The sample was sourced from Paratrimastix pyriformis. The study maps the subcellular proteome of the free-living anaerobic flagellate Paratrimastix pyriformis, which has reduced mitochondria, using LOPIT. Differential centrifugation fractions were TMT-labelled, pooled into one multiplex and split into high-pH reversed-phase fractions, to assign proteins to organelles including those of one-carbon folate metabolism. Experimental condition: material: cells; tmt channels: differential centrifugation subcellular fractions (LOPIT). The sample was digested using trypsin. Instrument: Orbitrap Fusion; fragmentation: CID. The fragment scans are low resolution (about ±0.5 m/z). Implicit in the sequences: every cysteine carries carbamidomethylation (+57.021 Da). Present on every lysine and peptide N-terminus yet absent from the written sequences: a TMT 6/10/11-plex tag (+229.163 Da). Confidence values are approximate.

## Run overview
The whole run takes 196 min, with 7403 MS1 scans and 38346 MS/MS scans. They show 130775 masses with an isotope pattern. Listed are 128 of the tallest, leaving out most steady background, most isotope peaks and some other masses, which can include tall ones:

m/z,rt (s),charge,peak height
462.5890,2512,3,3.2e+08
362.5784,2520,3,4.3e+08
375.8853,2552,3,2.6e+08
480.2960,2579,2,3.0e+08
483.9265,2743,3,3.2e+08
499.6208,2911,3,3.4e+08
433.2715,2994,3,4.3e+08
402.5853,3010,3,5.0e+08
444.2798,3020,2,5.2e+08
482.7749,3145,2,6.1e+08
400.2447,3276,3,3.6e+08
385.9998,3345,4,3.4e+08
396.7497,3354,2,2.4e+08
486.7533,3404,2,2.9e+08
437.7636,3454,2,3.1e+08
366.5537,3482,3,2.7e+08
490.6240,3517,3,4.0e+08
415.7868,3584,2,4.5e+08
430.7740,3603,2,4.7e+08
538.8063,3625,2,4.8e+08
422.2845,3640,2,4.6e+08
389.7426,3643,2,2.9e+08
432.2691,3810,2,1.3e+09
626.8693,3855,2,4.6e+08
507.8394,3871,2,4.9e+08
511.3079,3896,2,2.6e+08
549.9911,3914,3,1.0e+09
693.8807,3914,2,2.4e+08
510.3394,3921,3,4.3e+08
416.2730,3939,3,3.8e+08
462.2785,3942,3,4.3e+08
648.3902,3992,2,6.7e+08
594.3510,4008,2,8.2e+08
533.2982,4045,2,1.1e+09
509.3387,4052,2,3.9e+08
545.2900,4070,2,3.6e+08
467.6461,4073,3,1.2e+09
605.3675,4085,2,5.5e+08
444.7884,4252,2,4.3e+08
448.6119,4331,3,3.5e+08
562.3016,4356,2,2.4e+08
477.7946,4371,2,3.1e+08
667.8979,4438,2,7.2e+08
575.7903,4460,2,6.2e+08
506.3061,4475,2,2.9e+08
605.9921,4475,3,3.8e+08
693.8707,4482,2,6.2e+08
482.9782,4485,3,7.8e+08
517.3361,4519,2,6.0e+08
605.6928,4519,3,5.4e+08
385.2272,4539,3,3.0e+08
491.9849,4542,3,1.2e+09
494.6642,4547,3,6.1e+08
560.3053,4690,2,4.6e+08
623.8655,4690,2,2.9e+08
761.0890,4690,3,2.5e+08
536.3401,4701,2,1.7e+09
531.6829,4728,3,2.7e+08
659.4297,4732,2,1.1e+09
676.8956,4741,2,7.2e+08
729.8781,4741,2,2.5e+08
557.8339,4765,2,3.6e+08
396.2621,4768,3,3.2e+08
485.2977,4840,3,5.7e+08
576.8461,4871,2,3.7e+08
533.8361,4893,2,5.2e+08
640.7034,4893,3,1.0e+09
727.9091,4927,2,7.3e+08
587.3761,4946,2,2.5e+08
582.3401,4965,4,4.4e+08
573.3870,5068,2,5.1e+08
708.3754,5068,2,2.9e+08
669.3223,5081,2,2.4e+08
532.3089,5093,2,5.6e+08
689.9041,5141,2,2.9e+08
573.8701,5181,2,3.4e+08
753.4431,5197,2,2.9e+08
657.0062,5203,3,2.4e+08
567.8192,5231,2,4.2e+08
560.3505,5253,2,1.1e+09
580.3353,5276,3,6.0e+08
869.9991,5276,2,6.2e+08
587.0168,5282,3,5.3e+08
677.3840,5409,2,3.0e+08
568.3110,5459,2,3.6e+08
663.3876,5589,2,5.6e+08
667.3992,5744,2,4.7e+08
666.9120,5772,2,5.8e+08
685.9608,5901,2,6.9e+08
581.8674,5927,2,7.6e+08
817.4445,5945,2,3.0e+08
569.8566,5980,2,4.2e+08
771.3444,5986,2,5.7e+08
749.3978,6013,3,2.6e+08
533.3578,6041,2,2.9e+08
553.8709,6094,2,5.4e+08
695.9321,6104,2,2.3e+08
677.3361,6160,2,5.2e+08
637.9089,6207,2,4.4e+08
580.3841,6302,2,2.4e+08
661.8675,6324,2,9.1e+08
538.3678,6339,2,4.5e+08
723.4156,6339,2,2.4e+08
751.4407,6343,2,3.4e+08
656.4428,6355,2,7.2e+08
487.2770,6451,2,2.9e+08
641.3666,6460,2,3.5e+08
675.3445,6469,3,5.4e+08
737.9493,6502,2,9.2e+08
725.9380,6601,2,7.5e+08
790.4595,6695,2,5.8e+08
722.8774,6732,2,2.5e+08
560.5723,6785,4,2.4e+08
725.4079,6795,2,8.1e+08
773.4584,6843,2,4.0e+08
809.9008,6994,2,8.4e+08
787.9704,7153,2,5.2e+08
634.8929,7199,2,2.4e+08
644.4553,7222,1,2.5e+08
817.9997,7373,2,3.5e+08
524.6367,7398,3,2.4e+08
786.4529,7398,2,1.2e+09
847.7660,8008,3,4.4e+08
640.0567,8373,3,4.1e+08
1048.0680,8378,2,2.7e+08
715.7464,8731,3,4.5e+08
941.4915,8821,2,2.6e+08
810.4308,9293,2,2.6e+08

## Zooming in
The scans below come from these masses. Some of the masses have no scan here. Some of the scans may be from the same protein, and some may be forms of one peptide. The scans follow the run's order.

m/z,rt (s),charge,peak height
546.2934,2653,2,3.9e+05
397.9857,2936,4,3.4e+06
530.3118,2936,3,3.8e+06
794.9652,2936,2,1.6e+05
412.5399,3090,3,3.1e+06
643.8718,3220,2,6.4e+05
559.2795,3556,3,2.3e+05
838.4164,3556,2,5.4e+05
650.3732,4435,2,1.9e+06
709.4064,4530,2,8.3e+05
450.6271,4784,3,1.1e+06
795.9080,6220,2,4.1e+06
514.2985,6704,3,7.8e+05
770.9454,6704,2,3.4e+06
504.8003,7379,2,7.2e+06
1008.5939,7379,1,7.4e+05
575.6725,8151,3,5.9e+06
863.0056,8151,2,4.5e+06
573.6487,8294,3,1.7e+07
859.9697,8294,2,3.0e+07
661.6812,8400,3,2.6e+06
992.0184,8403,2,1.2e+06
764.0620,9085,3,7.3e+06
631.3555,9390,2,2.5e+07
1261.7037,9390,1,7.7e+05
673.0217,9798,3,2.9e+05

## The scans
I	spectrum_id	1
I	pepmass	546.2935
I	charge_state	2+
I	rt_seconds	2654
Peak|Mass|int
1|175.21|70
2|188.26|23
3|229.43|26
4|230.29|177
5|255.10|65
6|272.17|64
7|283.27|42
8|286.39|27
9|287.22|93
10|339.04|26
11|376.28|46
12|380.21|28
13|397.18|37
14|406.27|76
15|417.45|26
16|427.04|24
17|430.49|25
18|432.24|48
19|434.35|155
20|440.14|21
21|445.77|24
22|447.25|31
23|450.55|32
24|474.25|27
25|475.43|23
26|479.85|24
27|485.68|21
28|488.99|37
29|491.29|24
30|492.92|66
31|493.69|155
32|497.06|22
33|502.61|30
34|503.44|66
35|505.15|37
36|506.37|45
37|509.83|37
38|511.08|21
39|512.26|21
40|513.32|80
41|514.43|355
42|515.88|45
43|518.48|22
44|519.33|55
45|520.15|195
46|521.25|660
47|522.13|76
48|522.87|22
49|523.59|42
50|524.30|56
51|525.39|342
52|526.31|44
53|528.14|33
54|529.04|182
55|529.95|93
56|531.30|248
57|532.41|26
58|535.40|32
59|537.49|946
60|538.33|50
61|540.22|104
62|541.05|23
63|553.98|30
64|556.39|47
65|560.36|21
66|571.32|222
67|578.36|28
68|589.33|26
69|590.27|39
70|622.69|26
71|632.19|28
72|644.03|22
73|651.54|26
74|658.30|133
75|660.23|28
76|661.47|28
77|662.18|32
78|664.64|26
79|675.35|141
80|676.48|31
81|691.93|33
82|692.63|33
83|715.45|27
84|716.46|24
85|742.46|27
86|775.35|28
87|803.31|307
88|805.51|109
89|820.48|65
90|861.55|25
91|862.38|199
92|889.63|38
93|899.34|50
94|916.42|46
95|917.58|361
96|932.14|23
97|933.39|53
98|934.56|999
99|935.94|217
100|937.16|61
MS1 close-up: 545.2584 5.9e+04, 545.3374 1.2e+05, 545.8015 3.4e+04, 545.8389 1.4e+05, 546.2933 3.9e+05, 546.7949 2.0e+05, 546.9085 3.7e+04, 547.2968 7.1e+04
Explained peaks: y1+ (175.21), b1+ (287.22), a2+ (406.27), b2+ (434.35), y4+ (474.25), b3+ (521.25), b3+ isotope (522.13), prec-H2O++ (537.49), y5+ (571.32), y6+ (658.30), b5+ (675.35), b5+ isotope (676.48), b6+ (803.31), y7+ (805.51), b7+ (917.58)
Interpretation: GFSPGQNR [99%]
Protein: non-specific serine/threonine protein kinase (PAPYR_1047, A0ABQ8UTG0)

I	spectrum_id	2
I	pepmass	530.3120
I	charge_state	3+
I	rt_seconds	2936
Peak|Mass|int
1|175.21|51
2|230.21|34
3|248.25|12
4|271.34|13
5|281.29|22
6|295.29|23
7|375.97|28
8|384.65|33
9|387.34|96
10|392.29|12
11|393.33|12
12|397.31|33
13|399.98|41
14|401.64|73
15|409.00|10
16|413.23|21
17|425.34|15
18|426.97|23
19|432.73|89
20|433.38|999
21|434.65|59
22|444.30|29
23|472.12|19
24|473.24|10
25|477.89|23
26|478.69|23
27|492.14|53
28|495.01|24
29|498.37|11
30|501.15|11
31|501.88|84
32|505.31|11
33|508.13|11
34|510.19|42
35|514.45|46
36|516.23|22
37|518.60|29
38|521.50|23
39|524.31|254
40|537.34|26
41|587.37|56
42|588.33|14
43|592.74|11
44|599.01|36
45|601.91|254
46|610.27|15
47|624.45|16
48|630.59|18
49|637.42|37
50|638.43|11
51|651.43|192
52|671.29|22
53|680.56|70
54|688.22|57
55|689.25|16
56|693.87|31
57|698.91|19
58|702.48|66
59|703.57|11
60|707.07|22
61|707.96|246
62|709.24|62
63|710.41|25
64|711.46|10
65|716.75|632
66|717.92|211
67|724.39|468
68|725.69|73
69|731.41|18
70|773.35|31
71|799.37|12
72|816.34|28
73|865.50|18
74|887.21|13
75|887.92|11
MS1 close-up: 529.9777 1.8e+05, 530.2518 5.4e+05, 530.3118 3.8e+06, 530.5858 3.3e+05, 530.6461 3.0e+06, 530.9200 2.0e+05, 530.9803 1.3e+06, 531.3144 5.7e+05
Explained peaks: y1+ (175.21), y3+ (387.34), b3++ (433.38), b4++ (501.88), y4+ (516.23), prec-H2O+++ (524.31), b5++ (537.34), y5+ (587.37), y5+ isotope (588.33), y8++ (599.01), b6++ (601.91), b7++ (651.43), b8++ (707.96), y6+ (724.39)
Interpretation: YKDHAEVLR [99%]
Protein: Ornithine cyclodeaminase (PAPYR_8564, A0ABQ8UAD1)

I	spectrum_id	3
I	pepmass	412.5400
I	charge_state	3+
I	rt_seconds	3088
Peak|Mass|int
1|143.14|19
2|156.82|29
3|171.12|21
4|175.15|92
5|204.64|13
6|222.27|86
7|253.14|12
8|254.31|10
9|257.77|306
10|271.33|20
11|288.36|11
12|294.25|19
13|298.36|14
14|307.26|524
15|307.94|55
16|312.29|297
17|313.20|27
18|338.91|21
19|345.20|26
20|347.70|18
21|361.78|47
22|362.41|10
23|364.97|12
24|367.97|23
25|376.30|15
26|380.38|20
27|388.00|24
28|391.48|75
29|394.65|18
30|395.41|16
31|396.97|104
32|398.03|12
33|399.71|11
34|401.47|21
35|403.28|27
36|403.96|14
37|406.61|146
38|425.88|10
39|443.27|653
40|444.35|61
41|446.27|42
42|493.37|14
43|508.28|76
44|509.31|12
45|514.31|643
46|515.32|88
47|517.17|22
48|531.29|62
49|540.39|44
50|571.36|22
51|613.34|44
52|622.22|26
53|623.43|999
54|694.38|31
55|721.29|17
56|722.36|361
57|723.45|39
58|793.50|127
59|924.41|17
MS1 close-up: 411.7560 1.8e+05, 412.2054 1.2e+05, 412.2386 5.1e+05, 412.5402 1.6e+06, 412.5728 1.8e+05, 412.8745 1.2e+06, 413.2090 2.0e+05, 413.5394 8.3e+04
Explained peaks: y2++ (156.82), y1+ (175.15), y3++ (222.27), y4++ (257.77), y5++ (307.26), y2+ (312.29), b1+ (345.20), b4++ (361.78), b5++ (396.97), prec-H2O+++ (406.61), y3+ (443.27), y3+ isotope (444.35), y7++ (446.27), b2+ (508.28), b2+ isotope (509.31), y4+ (514.31), y4+ isotope (515.32), b7++ (531.29), y5+ (613.34), b3+ (623.43), b4+ (722.36), b4+ isotope (723.45), b5+ (793.50)
Interpretation: DYDVAMHR [99%]
Protein: Regulatory protein SIR2 homolog 7 (PAPYR_378, A0ABQ8UVK0)

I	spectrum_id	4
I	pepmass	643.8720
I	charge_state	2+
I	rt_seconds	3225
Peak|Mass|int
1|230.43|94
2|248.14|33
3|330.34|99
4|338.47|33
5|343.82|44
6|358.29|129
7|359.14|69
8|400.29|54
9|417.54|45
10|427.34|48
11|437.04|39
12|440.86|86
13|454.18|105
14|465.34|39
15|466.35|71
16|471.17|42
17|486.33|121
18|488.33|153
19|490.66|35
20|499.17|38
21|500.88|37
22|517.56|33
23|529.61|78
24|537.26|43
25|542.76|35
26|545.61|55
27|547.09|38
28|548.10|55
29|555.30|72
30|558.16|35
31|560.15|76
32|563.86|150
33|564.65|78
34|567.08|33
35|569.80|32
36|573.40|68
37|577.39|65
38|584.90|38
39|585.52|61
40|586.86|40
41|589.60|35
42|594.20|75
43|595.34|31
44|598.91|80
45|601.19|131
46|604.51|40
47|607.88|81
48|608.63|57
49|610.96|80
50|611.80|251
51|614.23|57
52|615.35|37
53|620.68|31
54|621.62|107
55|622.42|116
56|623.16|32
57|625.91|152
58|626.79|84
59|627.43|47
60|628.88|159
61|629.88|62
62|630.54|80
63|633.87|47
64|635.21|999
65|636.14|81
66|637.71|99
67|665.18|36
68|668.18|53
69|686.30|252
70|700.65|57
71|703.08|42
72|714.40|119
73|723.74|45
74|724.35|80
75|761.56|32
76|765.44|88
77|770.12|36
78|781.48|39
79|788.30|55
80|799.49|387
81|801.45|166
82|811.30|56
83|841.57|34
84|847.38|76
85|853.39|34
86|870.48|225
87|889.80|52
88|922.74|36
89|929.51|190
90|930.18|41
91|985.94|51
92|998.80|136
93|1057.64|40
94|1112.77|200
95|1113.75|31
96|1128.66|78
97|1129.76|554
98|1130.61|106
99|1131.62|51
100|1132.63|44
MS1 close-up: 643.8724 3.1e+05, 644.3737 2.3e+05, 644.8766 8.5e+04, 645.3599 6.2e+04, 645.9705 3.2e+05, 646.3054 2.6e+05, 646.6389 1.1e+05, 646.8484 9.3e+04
Explained peaks: a1+ (330.34), b1+ (358.29), b2+ (486.33), y4+ (488.33), b3-H2O+ (555.30), b3+ (573.40), y5+ (601.19), prec-H2O++ (635.21), b4+ (686.30), y6+ (714.40), b5-H2O+ (781.48), b5+ (799.49), y7+ (801.45), b6+ (870.48), y8+ (929.51), b7+ (998.80), b8+ (1112.77), b8+ isotope (1113.75)
Interpretation: QQSLLAQNR [99%]
Protein: non-specific serine/threonine protein kinase (PAPYR_1047, A0ABQ8UTG0)

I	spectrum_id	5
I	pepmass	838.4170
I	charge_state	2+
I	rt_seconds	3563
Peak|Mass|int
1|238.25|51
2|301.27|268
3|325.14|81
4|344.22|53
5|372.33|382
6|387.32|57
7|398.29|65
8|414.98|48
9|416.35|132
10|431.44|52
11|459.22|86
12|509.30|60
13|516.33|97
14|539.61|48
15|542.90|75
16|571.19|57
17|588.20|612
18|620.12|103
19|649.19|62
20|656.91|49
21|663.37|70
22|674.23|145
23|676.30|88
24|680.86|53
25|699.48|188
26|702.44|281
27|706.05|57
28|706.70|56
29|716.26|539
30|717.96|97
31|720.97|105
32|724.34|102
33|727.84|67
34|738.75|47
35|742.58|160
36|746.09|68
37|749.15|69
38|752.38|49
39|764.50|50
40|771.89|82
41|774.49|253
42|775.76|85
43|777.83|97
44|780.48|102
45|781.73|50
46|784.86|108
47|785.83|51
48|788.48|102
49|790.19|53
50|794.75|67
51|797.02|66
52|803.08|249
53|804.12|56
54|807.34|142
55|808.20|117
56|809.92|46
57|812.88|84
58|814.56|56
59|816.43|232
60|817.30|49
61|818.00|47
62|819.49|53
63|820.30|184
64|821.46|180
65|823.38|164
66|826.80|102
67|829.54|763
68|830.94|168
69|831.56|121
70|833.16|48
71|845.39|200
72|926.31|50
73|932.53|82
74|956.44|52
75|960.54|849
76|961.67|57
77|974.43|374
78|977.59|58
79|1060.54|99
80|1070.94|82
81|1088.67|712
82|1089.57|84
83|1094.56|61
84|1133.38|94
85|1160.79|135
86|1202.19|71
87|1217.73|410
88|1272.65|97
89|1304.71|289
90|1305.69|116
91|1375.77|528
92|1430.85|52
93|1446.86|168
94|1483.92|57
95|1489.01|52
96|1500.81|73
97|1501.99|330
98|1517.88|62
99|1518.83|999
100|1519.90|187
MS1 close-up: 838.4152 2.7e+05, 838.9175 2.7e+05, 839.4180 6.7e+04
Explained peaks: b1+ (301.27), a2+ (344.22), b2+ (372.33), y4-NH3+ (387.32), a3+ (431.44), b3+ (459.22), b4+ (516.33), y6+ (588.20), y7-NH3+ (699.48), b5+ (702.44), y7+ (716.26), prec-H2O++ (829.54), b6+ (831.56), y8+ (845.39), a7+ (932.53), y9-H2O+ (956.44), b7+ (960.54), b7+ isotope (961.67), y9+ (974.43), b8+ (1088.67), b8+ isotope (1089.57), y10+ (1160.79), y11+ (1217.73), b10+ (1272.65), y12+ (1304.71), y12+ isotope (1305.69), y13+ (1375.77), b12+ (1430.85), b13-H2O+ (1483.92), b13+ (1501.99)
Interpretation: AASGWEEQPSGTAR [99%]
Protein: non-specific serine/threonine protein kinase (PAPYR_1047, A0ABQ8UTG0)

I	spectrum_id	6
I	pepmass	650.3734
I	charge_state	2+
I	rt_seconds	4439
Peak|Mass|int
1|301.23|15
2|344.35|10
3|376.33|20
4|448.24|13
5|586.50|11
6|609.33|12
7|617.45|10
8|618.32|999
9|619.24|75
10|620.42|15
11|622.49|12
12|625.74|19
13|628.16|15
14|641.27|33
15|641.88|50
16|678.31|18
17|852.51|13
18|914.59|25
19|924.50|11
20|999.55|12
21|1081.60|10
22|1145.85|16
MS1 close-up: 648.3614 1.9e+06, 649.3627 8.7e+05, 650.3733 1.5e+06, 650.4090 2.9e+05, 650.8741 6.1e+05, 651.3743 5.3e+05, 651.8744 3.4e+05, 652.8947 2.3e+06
Explained peaks: b1+ (301.23), y1+ (376.33), prec-H2O++ (641.27), b6+ (924.50)
Interpretation: AFTEM[+15.9949]VK [75%]
Protein: Large subunit ribosomal protein L38e (PAPYR_7711, A0ABQ8UC90), if the peptide is right

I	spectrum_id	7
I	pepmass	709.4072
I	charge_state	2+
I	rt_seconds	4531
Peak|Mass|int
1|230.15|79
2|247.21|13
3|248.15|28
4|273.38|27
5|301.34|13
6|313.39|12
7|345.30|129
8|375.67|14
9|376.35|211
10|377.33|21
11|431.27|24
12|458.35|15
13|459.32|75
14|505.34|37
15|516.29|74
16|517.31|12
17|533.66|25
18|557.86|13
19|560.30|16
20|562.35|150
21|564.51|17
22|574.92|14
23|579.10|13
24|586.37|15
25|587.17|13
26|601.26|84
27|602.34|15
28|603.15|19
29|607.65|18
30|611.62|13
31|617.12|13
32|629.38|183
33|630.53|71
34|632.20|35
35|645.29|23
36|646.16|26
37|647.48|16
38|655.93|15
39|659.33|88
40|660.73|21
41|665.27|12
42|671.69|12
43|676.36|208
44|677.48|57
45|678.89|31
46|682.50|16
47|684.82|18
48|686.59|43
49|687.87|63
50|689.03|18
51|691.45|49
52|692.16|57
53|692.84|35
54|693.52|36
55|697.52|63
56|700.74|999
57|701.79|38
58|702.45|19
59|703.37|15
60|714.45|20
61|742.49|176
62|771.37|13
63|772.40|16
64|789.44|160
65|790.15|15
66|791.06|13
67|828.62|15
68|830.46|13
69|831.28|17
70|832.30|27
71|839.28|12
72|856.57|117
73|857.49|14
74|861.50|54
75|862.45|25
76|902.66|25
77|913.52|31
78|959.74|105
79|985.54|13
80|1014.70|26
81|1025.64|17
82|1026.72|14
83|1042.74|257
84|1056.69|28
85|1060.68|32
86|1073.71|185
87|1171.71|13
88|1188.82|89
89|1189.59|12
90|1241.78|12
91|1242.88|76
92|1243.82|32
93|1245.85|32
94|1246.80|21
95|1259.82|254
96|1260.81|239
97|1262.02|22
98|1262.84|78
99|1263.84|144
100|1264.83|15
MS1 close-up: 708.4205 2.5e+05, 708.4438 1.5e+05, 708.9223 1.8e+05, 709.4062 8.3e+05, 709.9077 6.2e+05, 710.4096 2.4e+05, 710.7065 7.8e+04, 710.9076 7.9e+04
Explained peaks: b1+ (345.30), y1+ (376.35), y1+ isotope (377.33), a2+ (431.27), b2+ (459.32), y2+ (505.34), b3+ (516.29), b3+ isotope (517.31), y3+ (562.35), b4+ (629.38), b4+ isotope (630.53), y4-NH3+ (659.33), y4+ (676.36), y4+ isotope (677.48), prec-H2O++ (700.74), b5+ (742.49), y5+ (789.44), b6+ (856.57), b6+ isotope (857.49), y6+ (902.66), b7+ (913.52), y7+ (959.74), a8+ (1014.70), b8+ (1042.74), y8-NH3+ (1056.69), y8+ (1073.71)
Interpretation: DNGLLNGEK [99%]
Protein: Hemolysin-iii channel protein (PAPYR_116, A0ABQ8UYP5)

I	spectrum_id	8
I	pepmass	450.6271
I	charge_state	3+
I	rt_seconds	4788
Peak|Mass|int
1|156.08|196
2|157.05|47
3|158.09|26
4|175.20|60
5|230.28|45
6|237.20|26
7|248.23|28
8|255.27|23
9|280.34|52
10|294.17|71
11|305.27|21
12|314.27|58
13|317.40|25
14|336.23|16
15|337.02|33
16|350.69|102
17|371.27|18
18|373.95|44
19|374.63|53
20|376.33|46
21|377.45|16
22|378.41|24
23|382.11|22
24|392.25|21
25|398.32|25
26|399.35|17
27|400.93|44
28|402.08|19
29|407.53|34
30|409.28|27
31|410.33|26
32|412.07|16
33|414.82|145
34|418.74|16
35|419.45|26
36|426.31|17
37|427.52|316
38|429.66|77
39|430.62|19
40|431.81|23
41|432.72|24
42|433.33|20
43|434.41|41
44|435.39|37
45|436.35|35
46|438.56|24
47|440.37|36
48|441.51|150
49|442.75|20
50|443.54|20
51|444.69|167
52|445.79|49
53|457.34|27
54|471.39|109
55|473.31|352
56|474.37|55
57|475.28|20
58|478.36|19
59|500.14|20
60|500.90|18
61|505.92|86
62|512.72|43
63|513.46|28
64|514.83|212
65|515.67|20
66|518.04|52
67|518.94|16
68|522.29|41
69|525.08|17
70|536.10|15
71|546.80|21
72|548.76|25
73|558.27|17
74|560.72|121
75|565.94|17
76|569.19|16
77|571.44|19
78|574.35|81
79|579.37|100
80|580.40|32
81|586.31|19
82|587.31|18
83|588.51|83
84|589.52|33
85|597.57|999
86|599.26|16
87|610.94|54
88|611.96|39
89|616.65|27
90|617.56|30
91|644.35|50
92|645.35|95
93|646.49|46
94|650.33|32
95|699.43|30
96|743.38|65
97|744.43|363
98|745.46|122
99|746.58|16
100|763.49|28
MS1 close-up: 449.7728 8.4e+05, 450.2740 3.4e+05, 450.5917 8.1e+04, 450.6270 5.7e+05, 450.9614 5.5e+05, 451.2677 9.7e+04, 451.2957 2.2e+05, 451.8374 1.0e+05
Explained peaks: y1+ (175.20), b2++ (350.69), y3+ (409.28), b3++ (414.82), prec-H2O+++ (444.69), b4++ (471.39), b5-H2O++ (505.92), b5++ (514.83), y4+ (522.29), b6-H2O++ (579.37), b6++ (588.51), y5+ (650.33), y6+ (763.49)
Interpretation: KIQISFR [99%]
Protein: Ran-binding protein 17 (PAPYR_3866, A0ABQ8UNV5)

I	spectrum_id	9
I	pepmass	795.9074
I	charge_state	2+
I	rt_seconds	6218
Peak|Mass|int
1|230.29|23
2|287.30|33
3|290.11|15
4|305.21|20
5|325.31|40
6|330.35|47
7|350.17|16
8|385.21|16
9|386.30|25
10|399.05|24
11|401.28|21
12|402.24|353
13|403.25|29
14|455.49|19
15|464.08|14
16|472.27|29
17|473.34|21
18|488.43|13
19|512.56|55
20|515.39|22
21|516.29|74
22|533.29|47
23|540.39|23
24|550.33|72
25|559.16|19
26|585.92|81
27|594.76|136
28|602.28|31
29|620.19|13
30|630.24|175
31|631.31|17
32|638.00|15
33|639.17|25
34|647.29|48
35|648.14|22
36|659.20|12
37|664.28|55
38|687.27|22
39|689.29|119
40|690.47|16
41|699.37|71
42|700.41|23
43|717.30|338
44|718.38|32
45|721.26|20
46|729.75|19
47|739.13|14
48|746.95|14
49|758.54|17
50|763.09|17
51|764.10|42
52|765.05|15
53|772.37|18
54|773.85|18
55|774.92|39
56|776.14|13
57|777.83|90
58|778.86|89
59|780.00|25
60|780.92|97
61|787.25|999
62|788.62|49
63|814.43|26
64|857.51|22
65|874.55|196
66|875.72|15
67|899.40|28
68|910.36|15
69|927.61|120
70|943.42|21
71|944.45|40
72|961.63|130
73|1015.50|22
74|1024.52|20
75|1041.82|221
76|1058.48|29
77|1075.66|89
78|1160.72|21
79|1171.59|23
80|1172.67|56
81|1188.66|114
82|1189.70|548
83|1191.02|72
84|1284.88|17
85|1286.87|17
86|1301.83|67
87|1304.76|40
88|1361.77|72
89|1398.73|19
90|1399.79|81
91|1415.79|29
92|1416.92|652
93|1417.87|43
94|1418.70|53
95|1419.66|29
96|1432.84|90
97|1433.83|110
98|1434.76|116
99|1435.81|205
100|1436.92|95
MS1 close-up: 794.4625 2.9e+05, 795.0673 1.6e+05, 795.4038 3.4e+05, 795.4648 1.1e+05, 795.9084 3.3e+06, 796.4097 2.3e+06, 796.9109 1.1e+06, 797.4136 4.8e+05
Explained peaks: b1+ (287.30), y3-NH3+ (386.30), b2+ (402.24), b3+ (516.29), y4-NH3+ (533.29), y4+ (550.33), a4+ (602.28), b4+ (630.24), b4+ isotope (631.31), y5+ (664.28), a5+ (689.29), b5-H2O+ (699.37), b5+ (717.30), b5+ isotope (718.38), prec-H2O++ (787.25), b6+ (814.43), y7-NH3+ (857.51), y7+ (874.55), y7+ isotope (875.72), b7+ (927.61), y8+ (961.63), b8+ (1041.82), y9+ (1075.66), a9+ (1160.72), y10-NH3+ (1172.67), b9+ (1188.66), y10+ (1189.70), b10+ (1301.83), y11+ (1304.76), b11-NH3+ (1399.79), b11+ (1416.92), b11+ isotope (1417.87)
Interpretation: GDNNSPLNFIDR [99%]
Protein: Regulatory protein SIR2 homolog 7 (PAPYR_378, A0ABQ8UVK0)

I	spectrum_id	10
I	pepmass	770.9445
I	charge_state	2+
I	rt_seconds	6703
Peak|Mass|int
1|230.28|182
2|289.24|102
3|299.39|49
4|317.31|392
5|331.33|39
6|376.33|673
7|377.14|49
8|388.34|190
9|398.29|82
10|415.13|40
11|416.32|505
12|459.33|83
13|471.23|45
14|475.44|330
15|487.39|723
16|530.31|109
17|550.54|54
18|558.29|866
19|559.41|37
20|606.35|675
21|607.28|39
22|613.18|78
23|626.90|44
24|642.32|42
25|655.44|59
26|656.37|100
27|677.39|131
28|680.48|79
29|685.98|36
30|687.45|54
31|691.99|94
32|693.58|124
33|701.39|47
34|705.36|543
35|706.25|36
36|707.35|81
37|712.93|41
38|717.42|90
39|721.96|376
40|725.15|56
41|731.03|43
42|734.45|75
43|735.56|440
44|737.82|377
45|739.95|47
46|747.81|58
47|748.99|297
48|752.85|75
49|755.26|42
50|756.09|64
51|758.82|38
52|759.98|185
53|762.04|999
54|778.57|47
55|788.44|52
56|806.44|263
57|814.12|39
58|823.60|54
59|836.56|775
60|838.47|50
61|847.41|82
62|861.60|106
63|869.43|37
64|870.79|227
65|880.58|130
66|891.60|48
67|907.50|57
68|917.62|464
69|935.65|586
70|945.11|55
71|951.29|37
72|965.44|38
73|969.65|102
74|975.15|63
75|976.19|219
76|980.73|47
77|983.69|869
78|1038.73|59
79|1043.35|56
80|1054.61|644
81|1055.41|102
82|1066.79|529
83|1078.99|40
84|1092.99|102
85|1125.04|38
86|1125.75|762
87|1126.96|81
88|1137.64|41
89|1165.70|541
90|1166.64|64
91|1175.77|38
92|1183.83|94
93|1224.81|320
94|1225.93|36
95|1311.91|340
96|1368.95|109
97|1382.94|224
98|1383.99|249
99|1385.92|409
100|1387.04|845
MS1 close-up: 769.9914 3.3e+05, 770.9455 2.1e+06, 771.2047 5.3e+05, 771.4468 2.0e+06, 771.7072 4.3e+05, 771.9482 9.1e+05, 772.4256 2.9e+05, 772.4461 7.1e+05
Explained peaks: a1+ (289.24), b1+ (317.31), y1+ (376.33), y1+ isotope (377.14), a2+ (388.34), b2-H2O+ (398.29), b2+ (416.32), a3+ (459.33), y2+ (475.44), b3+ (487.39), a4+ (530.31), b4+ (558.29), b4+ isotope (559.41), y3+ (606.35), y3+ isotope (607.28), y9++ (613.18), b5-H2O+ (687.45), b5+ (705.36), b5+ isotope (706.25), y4-H2O+ (717.42), y4+ (735.56), prec-H2O++ (762.04), a6+ (778.57), b6-H2O+ (788.44), b6+ (806.44), y5+ (836.56), b7-H2O+ (917.62), b7+ (935.65), y6+ (983.69), a8+ (1038.73), y7+ (1054.61), b8+ (1066.79), y8+ (1125.75), b9+ (1165.70), b9+ isotope (1166.64), y9+ (1224.81), y9+ isotope (1225.93)
Interpretation: SVAAFTEMVK [99%]
Protein: Large subunit ribosomal protein L38e (PAPYR_7711, A0ABQ8UC90)

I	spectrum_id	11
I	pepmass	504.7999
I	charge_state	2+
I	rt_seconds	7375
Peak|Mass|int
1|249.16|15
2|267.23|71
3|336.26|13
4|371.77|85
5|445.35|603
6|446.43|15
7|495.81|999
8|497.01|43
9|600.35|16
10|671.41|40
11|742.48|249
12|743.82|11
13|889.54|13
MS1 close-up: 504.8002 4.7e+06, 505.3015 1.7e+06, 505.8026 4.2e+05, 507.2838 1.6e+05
Explained peaks: y2-H2O+ (249.16), y2+ (267.23), prec-H2O++ (495.81), b4+ (600.35), b5+ (671.41), b6+ (742.48), b7+ (889.54)
Interpretation: IASVAAFT [99%]
Protein: Large subunit ribosomal protein L38e (PAPYR_7711, A0ABQ8UC90)

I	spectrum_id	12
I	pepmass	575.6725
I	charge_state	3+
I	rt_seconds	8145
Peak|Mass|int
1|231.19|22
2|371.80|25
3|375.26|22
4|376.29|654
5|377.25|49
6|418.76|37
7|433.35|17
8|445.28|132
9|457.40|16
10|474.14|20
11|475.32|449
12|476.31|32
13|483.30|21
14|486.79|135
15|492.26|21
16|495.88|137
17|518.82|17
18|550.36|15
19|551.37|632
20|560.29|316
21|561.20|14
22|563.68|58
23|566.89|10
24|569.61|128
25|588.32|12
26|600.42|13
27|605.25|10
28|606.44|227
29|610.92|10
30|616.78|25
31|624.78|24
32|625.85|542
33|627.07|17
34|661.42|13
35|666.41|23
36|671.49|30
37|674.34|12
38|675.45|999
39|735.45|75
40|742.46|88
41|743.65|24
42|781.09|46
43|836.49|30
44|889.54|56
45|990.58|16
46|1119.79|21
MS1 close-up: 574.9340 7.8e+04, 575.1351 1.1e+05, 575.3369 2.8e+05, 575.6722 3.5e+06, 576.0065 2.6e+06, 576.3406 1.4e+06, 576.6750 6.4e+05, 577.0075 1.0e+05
Relative to scan 10, the neutral mass is about 184.12 Da heavier. The peaks in common include scan 10's y1+, y2+, y3+, y4+ and y5+. Moved by the same mass: that scan's b2+ to 600.42 (b4+ here), b3+ to 671.49 (b5+ here), b4+ to 742.46 (b6+ here), b5+ to 889.54 (b7+ here), b6+ to 990.58 (b8+ here).
Explained peaks: b6++ (371.80), y1+ (376.29), y1+ isotope (377.25), y5++ (418.76), b7++ (445.28), y2+ (475.32), y2+ isotope (476.31), b8-H2O++ (486.79), y6++ (492.26), b8++ (495.88), b9-H2O++ (551.37), b9++ (560.29), prec-H2O+++ (569.61), b4+ (600.42), y3+ (606.44), b10-H2O++ (616.78), b10++ (625.85), b11-H2O++ (666.41), b5+ (671.49), b11++ (675.45), y4+ (735.45), b6+ (742.46), b6+ isotope (743.65), y5+ (836.49), b7+ (889.54), b8+ (990.58), b9+ (1119.79)
Interpretation: IASVAAFTEMVK [99%]
Protein: Large subunit ribosomal protein L38e (PAPYR_7711, A0ABQ8UC90)

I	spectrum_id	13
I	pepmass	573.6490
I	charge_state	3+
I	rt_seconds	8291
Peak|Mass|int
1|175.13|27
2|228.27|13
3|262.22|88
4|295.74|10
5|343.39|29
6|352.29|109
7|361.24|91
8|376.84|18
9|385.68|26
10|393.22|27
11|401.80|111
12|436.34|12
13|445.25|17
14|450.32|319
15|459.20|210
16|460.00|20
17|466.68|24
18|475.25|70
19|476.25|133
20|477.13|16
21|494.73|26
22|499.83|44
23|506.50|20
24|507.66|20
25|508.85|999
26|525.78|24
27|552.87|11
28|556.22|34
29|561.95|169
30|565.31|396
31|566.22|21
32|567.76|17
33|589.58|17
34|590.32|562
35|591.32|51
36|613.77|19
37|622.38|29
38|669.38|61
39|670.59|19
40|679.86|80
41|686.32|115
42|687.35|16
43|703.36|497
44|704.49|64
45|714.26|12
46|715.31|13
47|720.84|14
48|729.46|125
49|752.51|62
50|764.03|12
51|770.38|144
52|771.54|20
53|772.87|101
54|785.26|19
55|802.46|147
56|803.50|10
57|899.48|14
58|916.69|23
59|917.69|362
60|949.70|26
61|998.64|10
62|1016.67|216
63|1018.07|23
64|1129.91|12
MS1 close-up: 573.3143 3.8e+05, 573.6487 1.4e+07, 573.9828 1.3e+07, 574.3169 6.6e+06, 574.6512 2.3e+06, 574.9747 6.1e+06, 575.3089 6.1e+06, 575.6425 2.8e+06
Explained peaks: y1+ (175.13), y2+ (262.22), y6++ (352.29), y3+ (361.24), b1+ (393.22), y7++ (401.80), y4-NH3+ (459.20), y8++ (475.25), y4+ (476.25), y4+ isotope (477.13), b6-H2O++ (499.83), b2+ (506.50), b6++ (508.85), y9++ (525.78), b7++ (565.31), y5+ (590.32), y5+ isotope (591.32), b8++ (622.38), b3+ (669.38), b9++ (679.86), y6-NH3+ (686.32), y6-NH3+ isotope (687.35), y6+ (703.36), y6+ isotope (704.49), b10++ (729.46), b4-H2O+ (752.51), b4+ (770.38), b4+ isotope (771.54), b11++ (772.87), y7+ (802.46), y7+ isotope (803.50), b5+ (917.69), b6+ (1016.67)
Interpretation: YLYTFVLNDVSR [99%]
Protein: Large subunit ribosomal protein L38e (PAPYR_7711, A0ABQ8UC90)

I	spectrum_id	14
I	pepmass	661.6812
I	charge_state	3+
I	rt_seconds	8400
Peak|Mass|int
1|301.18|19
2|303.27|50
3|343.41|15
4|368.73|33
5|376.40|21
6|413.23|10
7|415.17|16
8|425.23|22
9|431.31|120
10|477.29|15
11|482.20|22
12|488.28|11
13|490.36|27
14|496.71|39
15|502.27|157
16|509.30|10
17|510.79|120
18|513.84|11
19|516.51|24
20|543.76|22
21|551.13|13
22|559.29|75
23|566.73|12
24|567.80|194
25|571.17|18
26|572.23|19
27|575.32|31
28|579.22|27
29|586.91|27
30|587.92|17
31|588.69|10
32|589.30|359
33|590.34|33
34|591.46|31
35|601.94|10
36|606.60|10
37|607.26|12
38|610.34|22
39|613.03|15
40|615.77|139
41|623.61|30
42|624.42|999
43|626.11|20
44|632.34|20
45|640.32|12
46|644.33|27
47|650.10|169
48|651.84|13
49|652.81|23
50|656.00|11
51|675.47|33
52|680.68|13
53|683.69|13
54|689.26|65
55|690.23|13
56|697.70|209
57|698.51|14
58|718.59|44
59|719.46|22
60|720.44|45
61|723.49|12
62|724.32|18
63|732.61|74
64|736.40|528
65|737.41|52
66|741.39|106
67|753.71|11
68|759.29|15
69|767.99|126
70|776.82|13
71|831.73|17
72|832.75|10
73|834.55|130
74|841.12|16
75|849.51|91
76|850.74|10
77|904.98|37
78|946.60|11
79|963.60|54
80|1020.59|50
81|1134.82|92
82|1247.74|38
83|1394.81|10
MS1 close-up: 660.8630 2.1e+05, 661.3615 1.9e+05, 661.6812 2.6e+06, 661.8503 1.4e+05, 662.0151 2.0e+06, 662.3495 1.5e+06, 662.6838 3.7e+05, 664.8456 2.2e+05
Explained peaks: y2+ (303.27), y6++ (368.73), y7++ (425.23), y3+ (431.31), b2+ (490.36), y4+ (502.27), b6++ (510.79), b7++ (567.80), y9++ (575.32), y5+ (589.30), y5+ isotope (590.34), b3+ (591.46), b8-H2O++ or b8-NH3++ (615.77), b8++ (624.42), y10++ (632.34), b9++ (697.70), b4+ (720.44), b10-H2O++ (732.61), y6+ (736.40), y6+ isotope (737.41), b10++ (741.39), b11-H2O++ (767.99), b5+ (834.55), y7+ (849.51), b13++ (904.98), y8+ (963.60), b6+ (1020.59), b7+ (1134.82), b8+ (1247.74), b9+ (1394.81)
Interpretation: IFTENWNLFSAQQR [99%]
Protein: Ran-binding protein 17 (PAPYR_3866, A0ABQ8UNV5)

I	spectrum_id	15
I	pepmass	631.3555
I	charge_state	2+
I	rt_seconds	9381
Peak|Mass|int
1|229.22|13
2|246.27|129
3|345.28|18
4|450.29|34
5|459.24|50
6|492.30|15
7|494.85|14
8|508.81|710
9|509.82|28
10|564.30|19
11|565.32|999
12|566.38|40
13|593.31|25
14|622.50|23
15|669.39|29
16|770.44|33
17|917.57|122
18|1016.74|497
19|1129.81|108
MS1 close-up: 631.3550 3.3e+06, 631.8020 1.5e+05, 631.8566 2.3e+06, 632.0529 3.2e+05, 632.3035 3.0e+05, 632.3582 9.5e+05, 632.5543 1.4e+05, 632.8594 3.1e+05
Relative to scan 13, the neutral mass is about 457.23 Da lighter. Recurring here: that scan's b3+, b4+, b5+ and b6+. Moved by the same mass: that scan's y6+ to 246.27 (y2+ here), y7+ to 345.28 (y3+ here).
Explained peaks: y2-NH3+ (229.22), y2+ (246.27), y3+ (345.28), y4+ (492.30), y5+ (593.31), prec-H2O++ (622.50), b3+ (669.39), b4+ (770.44), b5+ (917.57), b6+ (1016.74), b7+ (1129.81)
Interpretation: YLYTFVLN [99%]
Protein: Large subunit ribosomal protein L38e (PAPYR_7711, A0ABQ8UC90)

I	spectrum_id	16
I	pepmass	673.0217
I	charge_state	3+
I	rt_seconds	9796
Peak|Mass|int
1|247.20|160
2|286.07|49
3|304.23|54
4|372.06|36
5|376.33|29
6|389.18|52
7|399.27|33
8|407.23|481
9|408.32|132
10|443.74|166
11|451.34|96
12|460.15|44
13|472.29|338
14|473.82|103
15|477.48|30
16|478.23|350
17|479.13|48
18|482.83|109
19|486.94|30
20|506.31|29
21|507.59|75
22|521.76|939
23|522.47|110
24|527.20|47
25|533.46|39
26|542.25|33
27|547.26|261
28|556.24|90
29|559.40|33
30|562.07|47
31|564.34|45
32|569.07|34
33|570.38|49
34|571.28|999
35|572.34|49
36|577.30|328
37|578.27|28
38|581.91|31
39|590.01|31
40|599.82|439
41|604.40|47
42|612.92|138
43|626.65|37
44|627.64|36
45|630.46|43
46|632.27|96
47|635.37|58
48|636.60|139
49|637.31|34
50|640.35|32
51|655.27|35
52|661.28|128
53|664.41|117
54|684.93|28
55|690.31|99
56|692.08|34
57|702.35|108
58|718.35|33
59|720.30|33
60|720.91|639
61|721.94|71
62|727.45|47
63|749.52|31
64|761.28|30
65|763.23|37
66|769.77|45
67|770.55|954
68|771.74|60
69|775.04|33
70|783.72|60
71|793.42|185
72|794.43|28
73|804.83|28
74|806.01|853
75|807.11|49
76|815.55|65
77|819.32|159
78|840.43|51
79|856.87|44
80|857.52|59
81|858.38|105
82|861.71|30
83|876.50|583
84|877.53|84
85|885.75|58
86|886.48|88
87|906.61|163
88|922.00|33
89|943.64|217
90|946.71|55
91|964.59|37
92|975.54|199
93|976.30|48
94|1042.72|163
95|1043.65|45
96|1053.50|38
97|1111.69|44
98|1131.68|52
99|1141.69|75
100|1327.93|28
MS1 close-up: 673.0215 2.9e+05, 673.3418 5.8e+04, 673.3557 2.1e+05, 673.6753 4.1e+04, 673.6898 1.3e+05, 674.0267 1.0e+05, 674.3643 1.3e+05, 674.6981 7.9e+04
Explained peaks: nothing assigned
Interpretation: no reliable match

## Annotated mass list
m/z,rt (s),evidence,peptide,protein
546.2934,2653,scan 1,GFSPGQNR,non-specific serine/threonine protein kinase (A0ABQ8UTG0)
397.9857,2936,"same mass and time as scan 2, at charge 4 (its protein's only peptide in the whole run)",YKDHAEVLR,Ornithine cyclodeaminase (A0ABQ8UAD1) (rests on one peptide)
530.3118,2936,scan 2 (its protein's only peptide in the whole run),YKDHAEVLR,Ornithine cyclodeaminase (A0ABQ8UAD1) (rests on one peptide)
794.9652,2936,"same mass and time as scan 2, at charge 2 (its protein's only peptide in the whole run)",YKDHAEVLR,Ornithine cyclodeaminase (A0ABQ8UAD1) (rests on one peptide)
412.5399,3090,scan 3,DYDVAMHR,Regulatory protein SIR2 homolog 7 (A0ABQ8UVK0)
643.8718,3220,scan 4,QQSLLAQNR,non-specific serine/threonine protein kinase (A0ABQ8UTG0)
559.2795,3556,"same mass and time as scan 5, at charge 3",AASGWEEQPSGTAR,non-specific serine/threonine protein kinase (A0ABQ8UTG0)
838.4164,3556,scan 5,AASGWEEQPSGTAR,non-specific serine/threonine protein kinase (A0ABQ8UTG0)
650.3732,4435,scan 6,AFTEM[+15.9949]VK (uncertain),"Large subunit ribosomal protein L38e (A0ABQ8UC90), if the peptide is right"
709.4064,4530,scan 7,DNGLLNGEK,Hemolysin-iii channel protein (A0ABQ8UYP5)
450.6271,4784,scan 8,KIQISFR,Ran-binding protein 17 (A0ABQ8UNV5)
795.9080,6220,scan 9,GDNNSPLNFIDR,Regulatory protein SIR2 homolog 7 (A0ABQ8UVK0)
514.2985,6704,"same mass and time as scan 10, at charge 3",SVAAFTEMVK,Large subunit ribosomal protein L38e (A0ABQ8UC90)
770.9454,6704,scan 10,SVAAFTEMVK,Large subunit ribosomal protein L38e (A0ABQ8UC90)
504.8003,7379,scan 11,IASVAAFT,Large subunit ribosomal protein L38e (A0ABQ8UC90)
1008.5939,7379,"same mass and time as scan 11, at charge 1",IASVAAFT,Large subunit ribosomal protein L38e (A0ABQ8UC90)
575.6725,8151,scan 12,IASVAAFTEMVK,Large subunit ribosomal protein L38e (A0ABQ8UC90)
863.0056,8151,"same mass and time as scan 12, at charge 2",IASVAAFTEMVK,Large subunit ribosomal protein L38e (A0ABQ8UC90)
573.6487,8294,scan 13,YLYTFVLNDVSR,Large subunit ribosomal protein L38e (A0ABQ8UC90)
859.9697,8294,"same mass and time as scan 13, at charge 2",YLYTFVLNDVSR,Large subunit ribosomal protein L38e (A0ABQ8UC90)
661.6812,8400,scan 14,IFTENWNLFSAQQR,Ran-binding protein 17 (A0ABQ8UNV5)
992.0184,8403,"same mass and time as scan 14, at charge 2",IFTENWNLFSAQQR,Ran-binding protein 17 (A0ABQ8UNV5)
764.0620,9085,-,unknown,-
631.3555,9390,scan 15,YLYTFVLN,Large subunit ribosomal protein L38e (A0ABQ8UC90)
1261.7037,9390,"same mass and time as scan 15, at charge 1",YLYTFVLN,Large subunit ribosomal protein L38e (A0ABQ8UC90)
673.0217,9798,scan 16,unknown,-

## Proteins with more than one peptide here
- Scans 1, 4 and 5: 3 peptides of non-specific serine/threonine protein kinase (PAPYR_1047, A0ABQ8UTG0). These scans cover residues 82-89, 247-260 and 923-931 of its 2359 residues.
- Scans 3 and 9: 2 peptides of Regulatory protein SIR2 homolog 7 (PAPYR_378, A0ABQ8UVK0). These scans cover residues 130-137 and 294-305 of its 377 residues.
- Scans 8 and 14: 2 peptides of Ran-binding protein 17 (PAPYR_3866, A0ABQ8UNV5). These scans cover residues 57-70 and 175-181 of its 521 residues.
- Scans 10, 11, 12, 13 and 15: 5 peptides of Large subunit ribosomal protein L38e (PAPYR_7711, A0ABQ8UC90). These scans cover residues 5-16 and 41-52 of its 69 residues. Scan 6 may belong here too.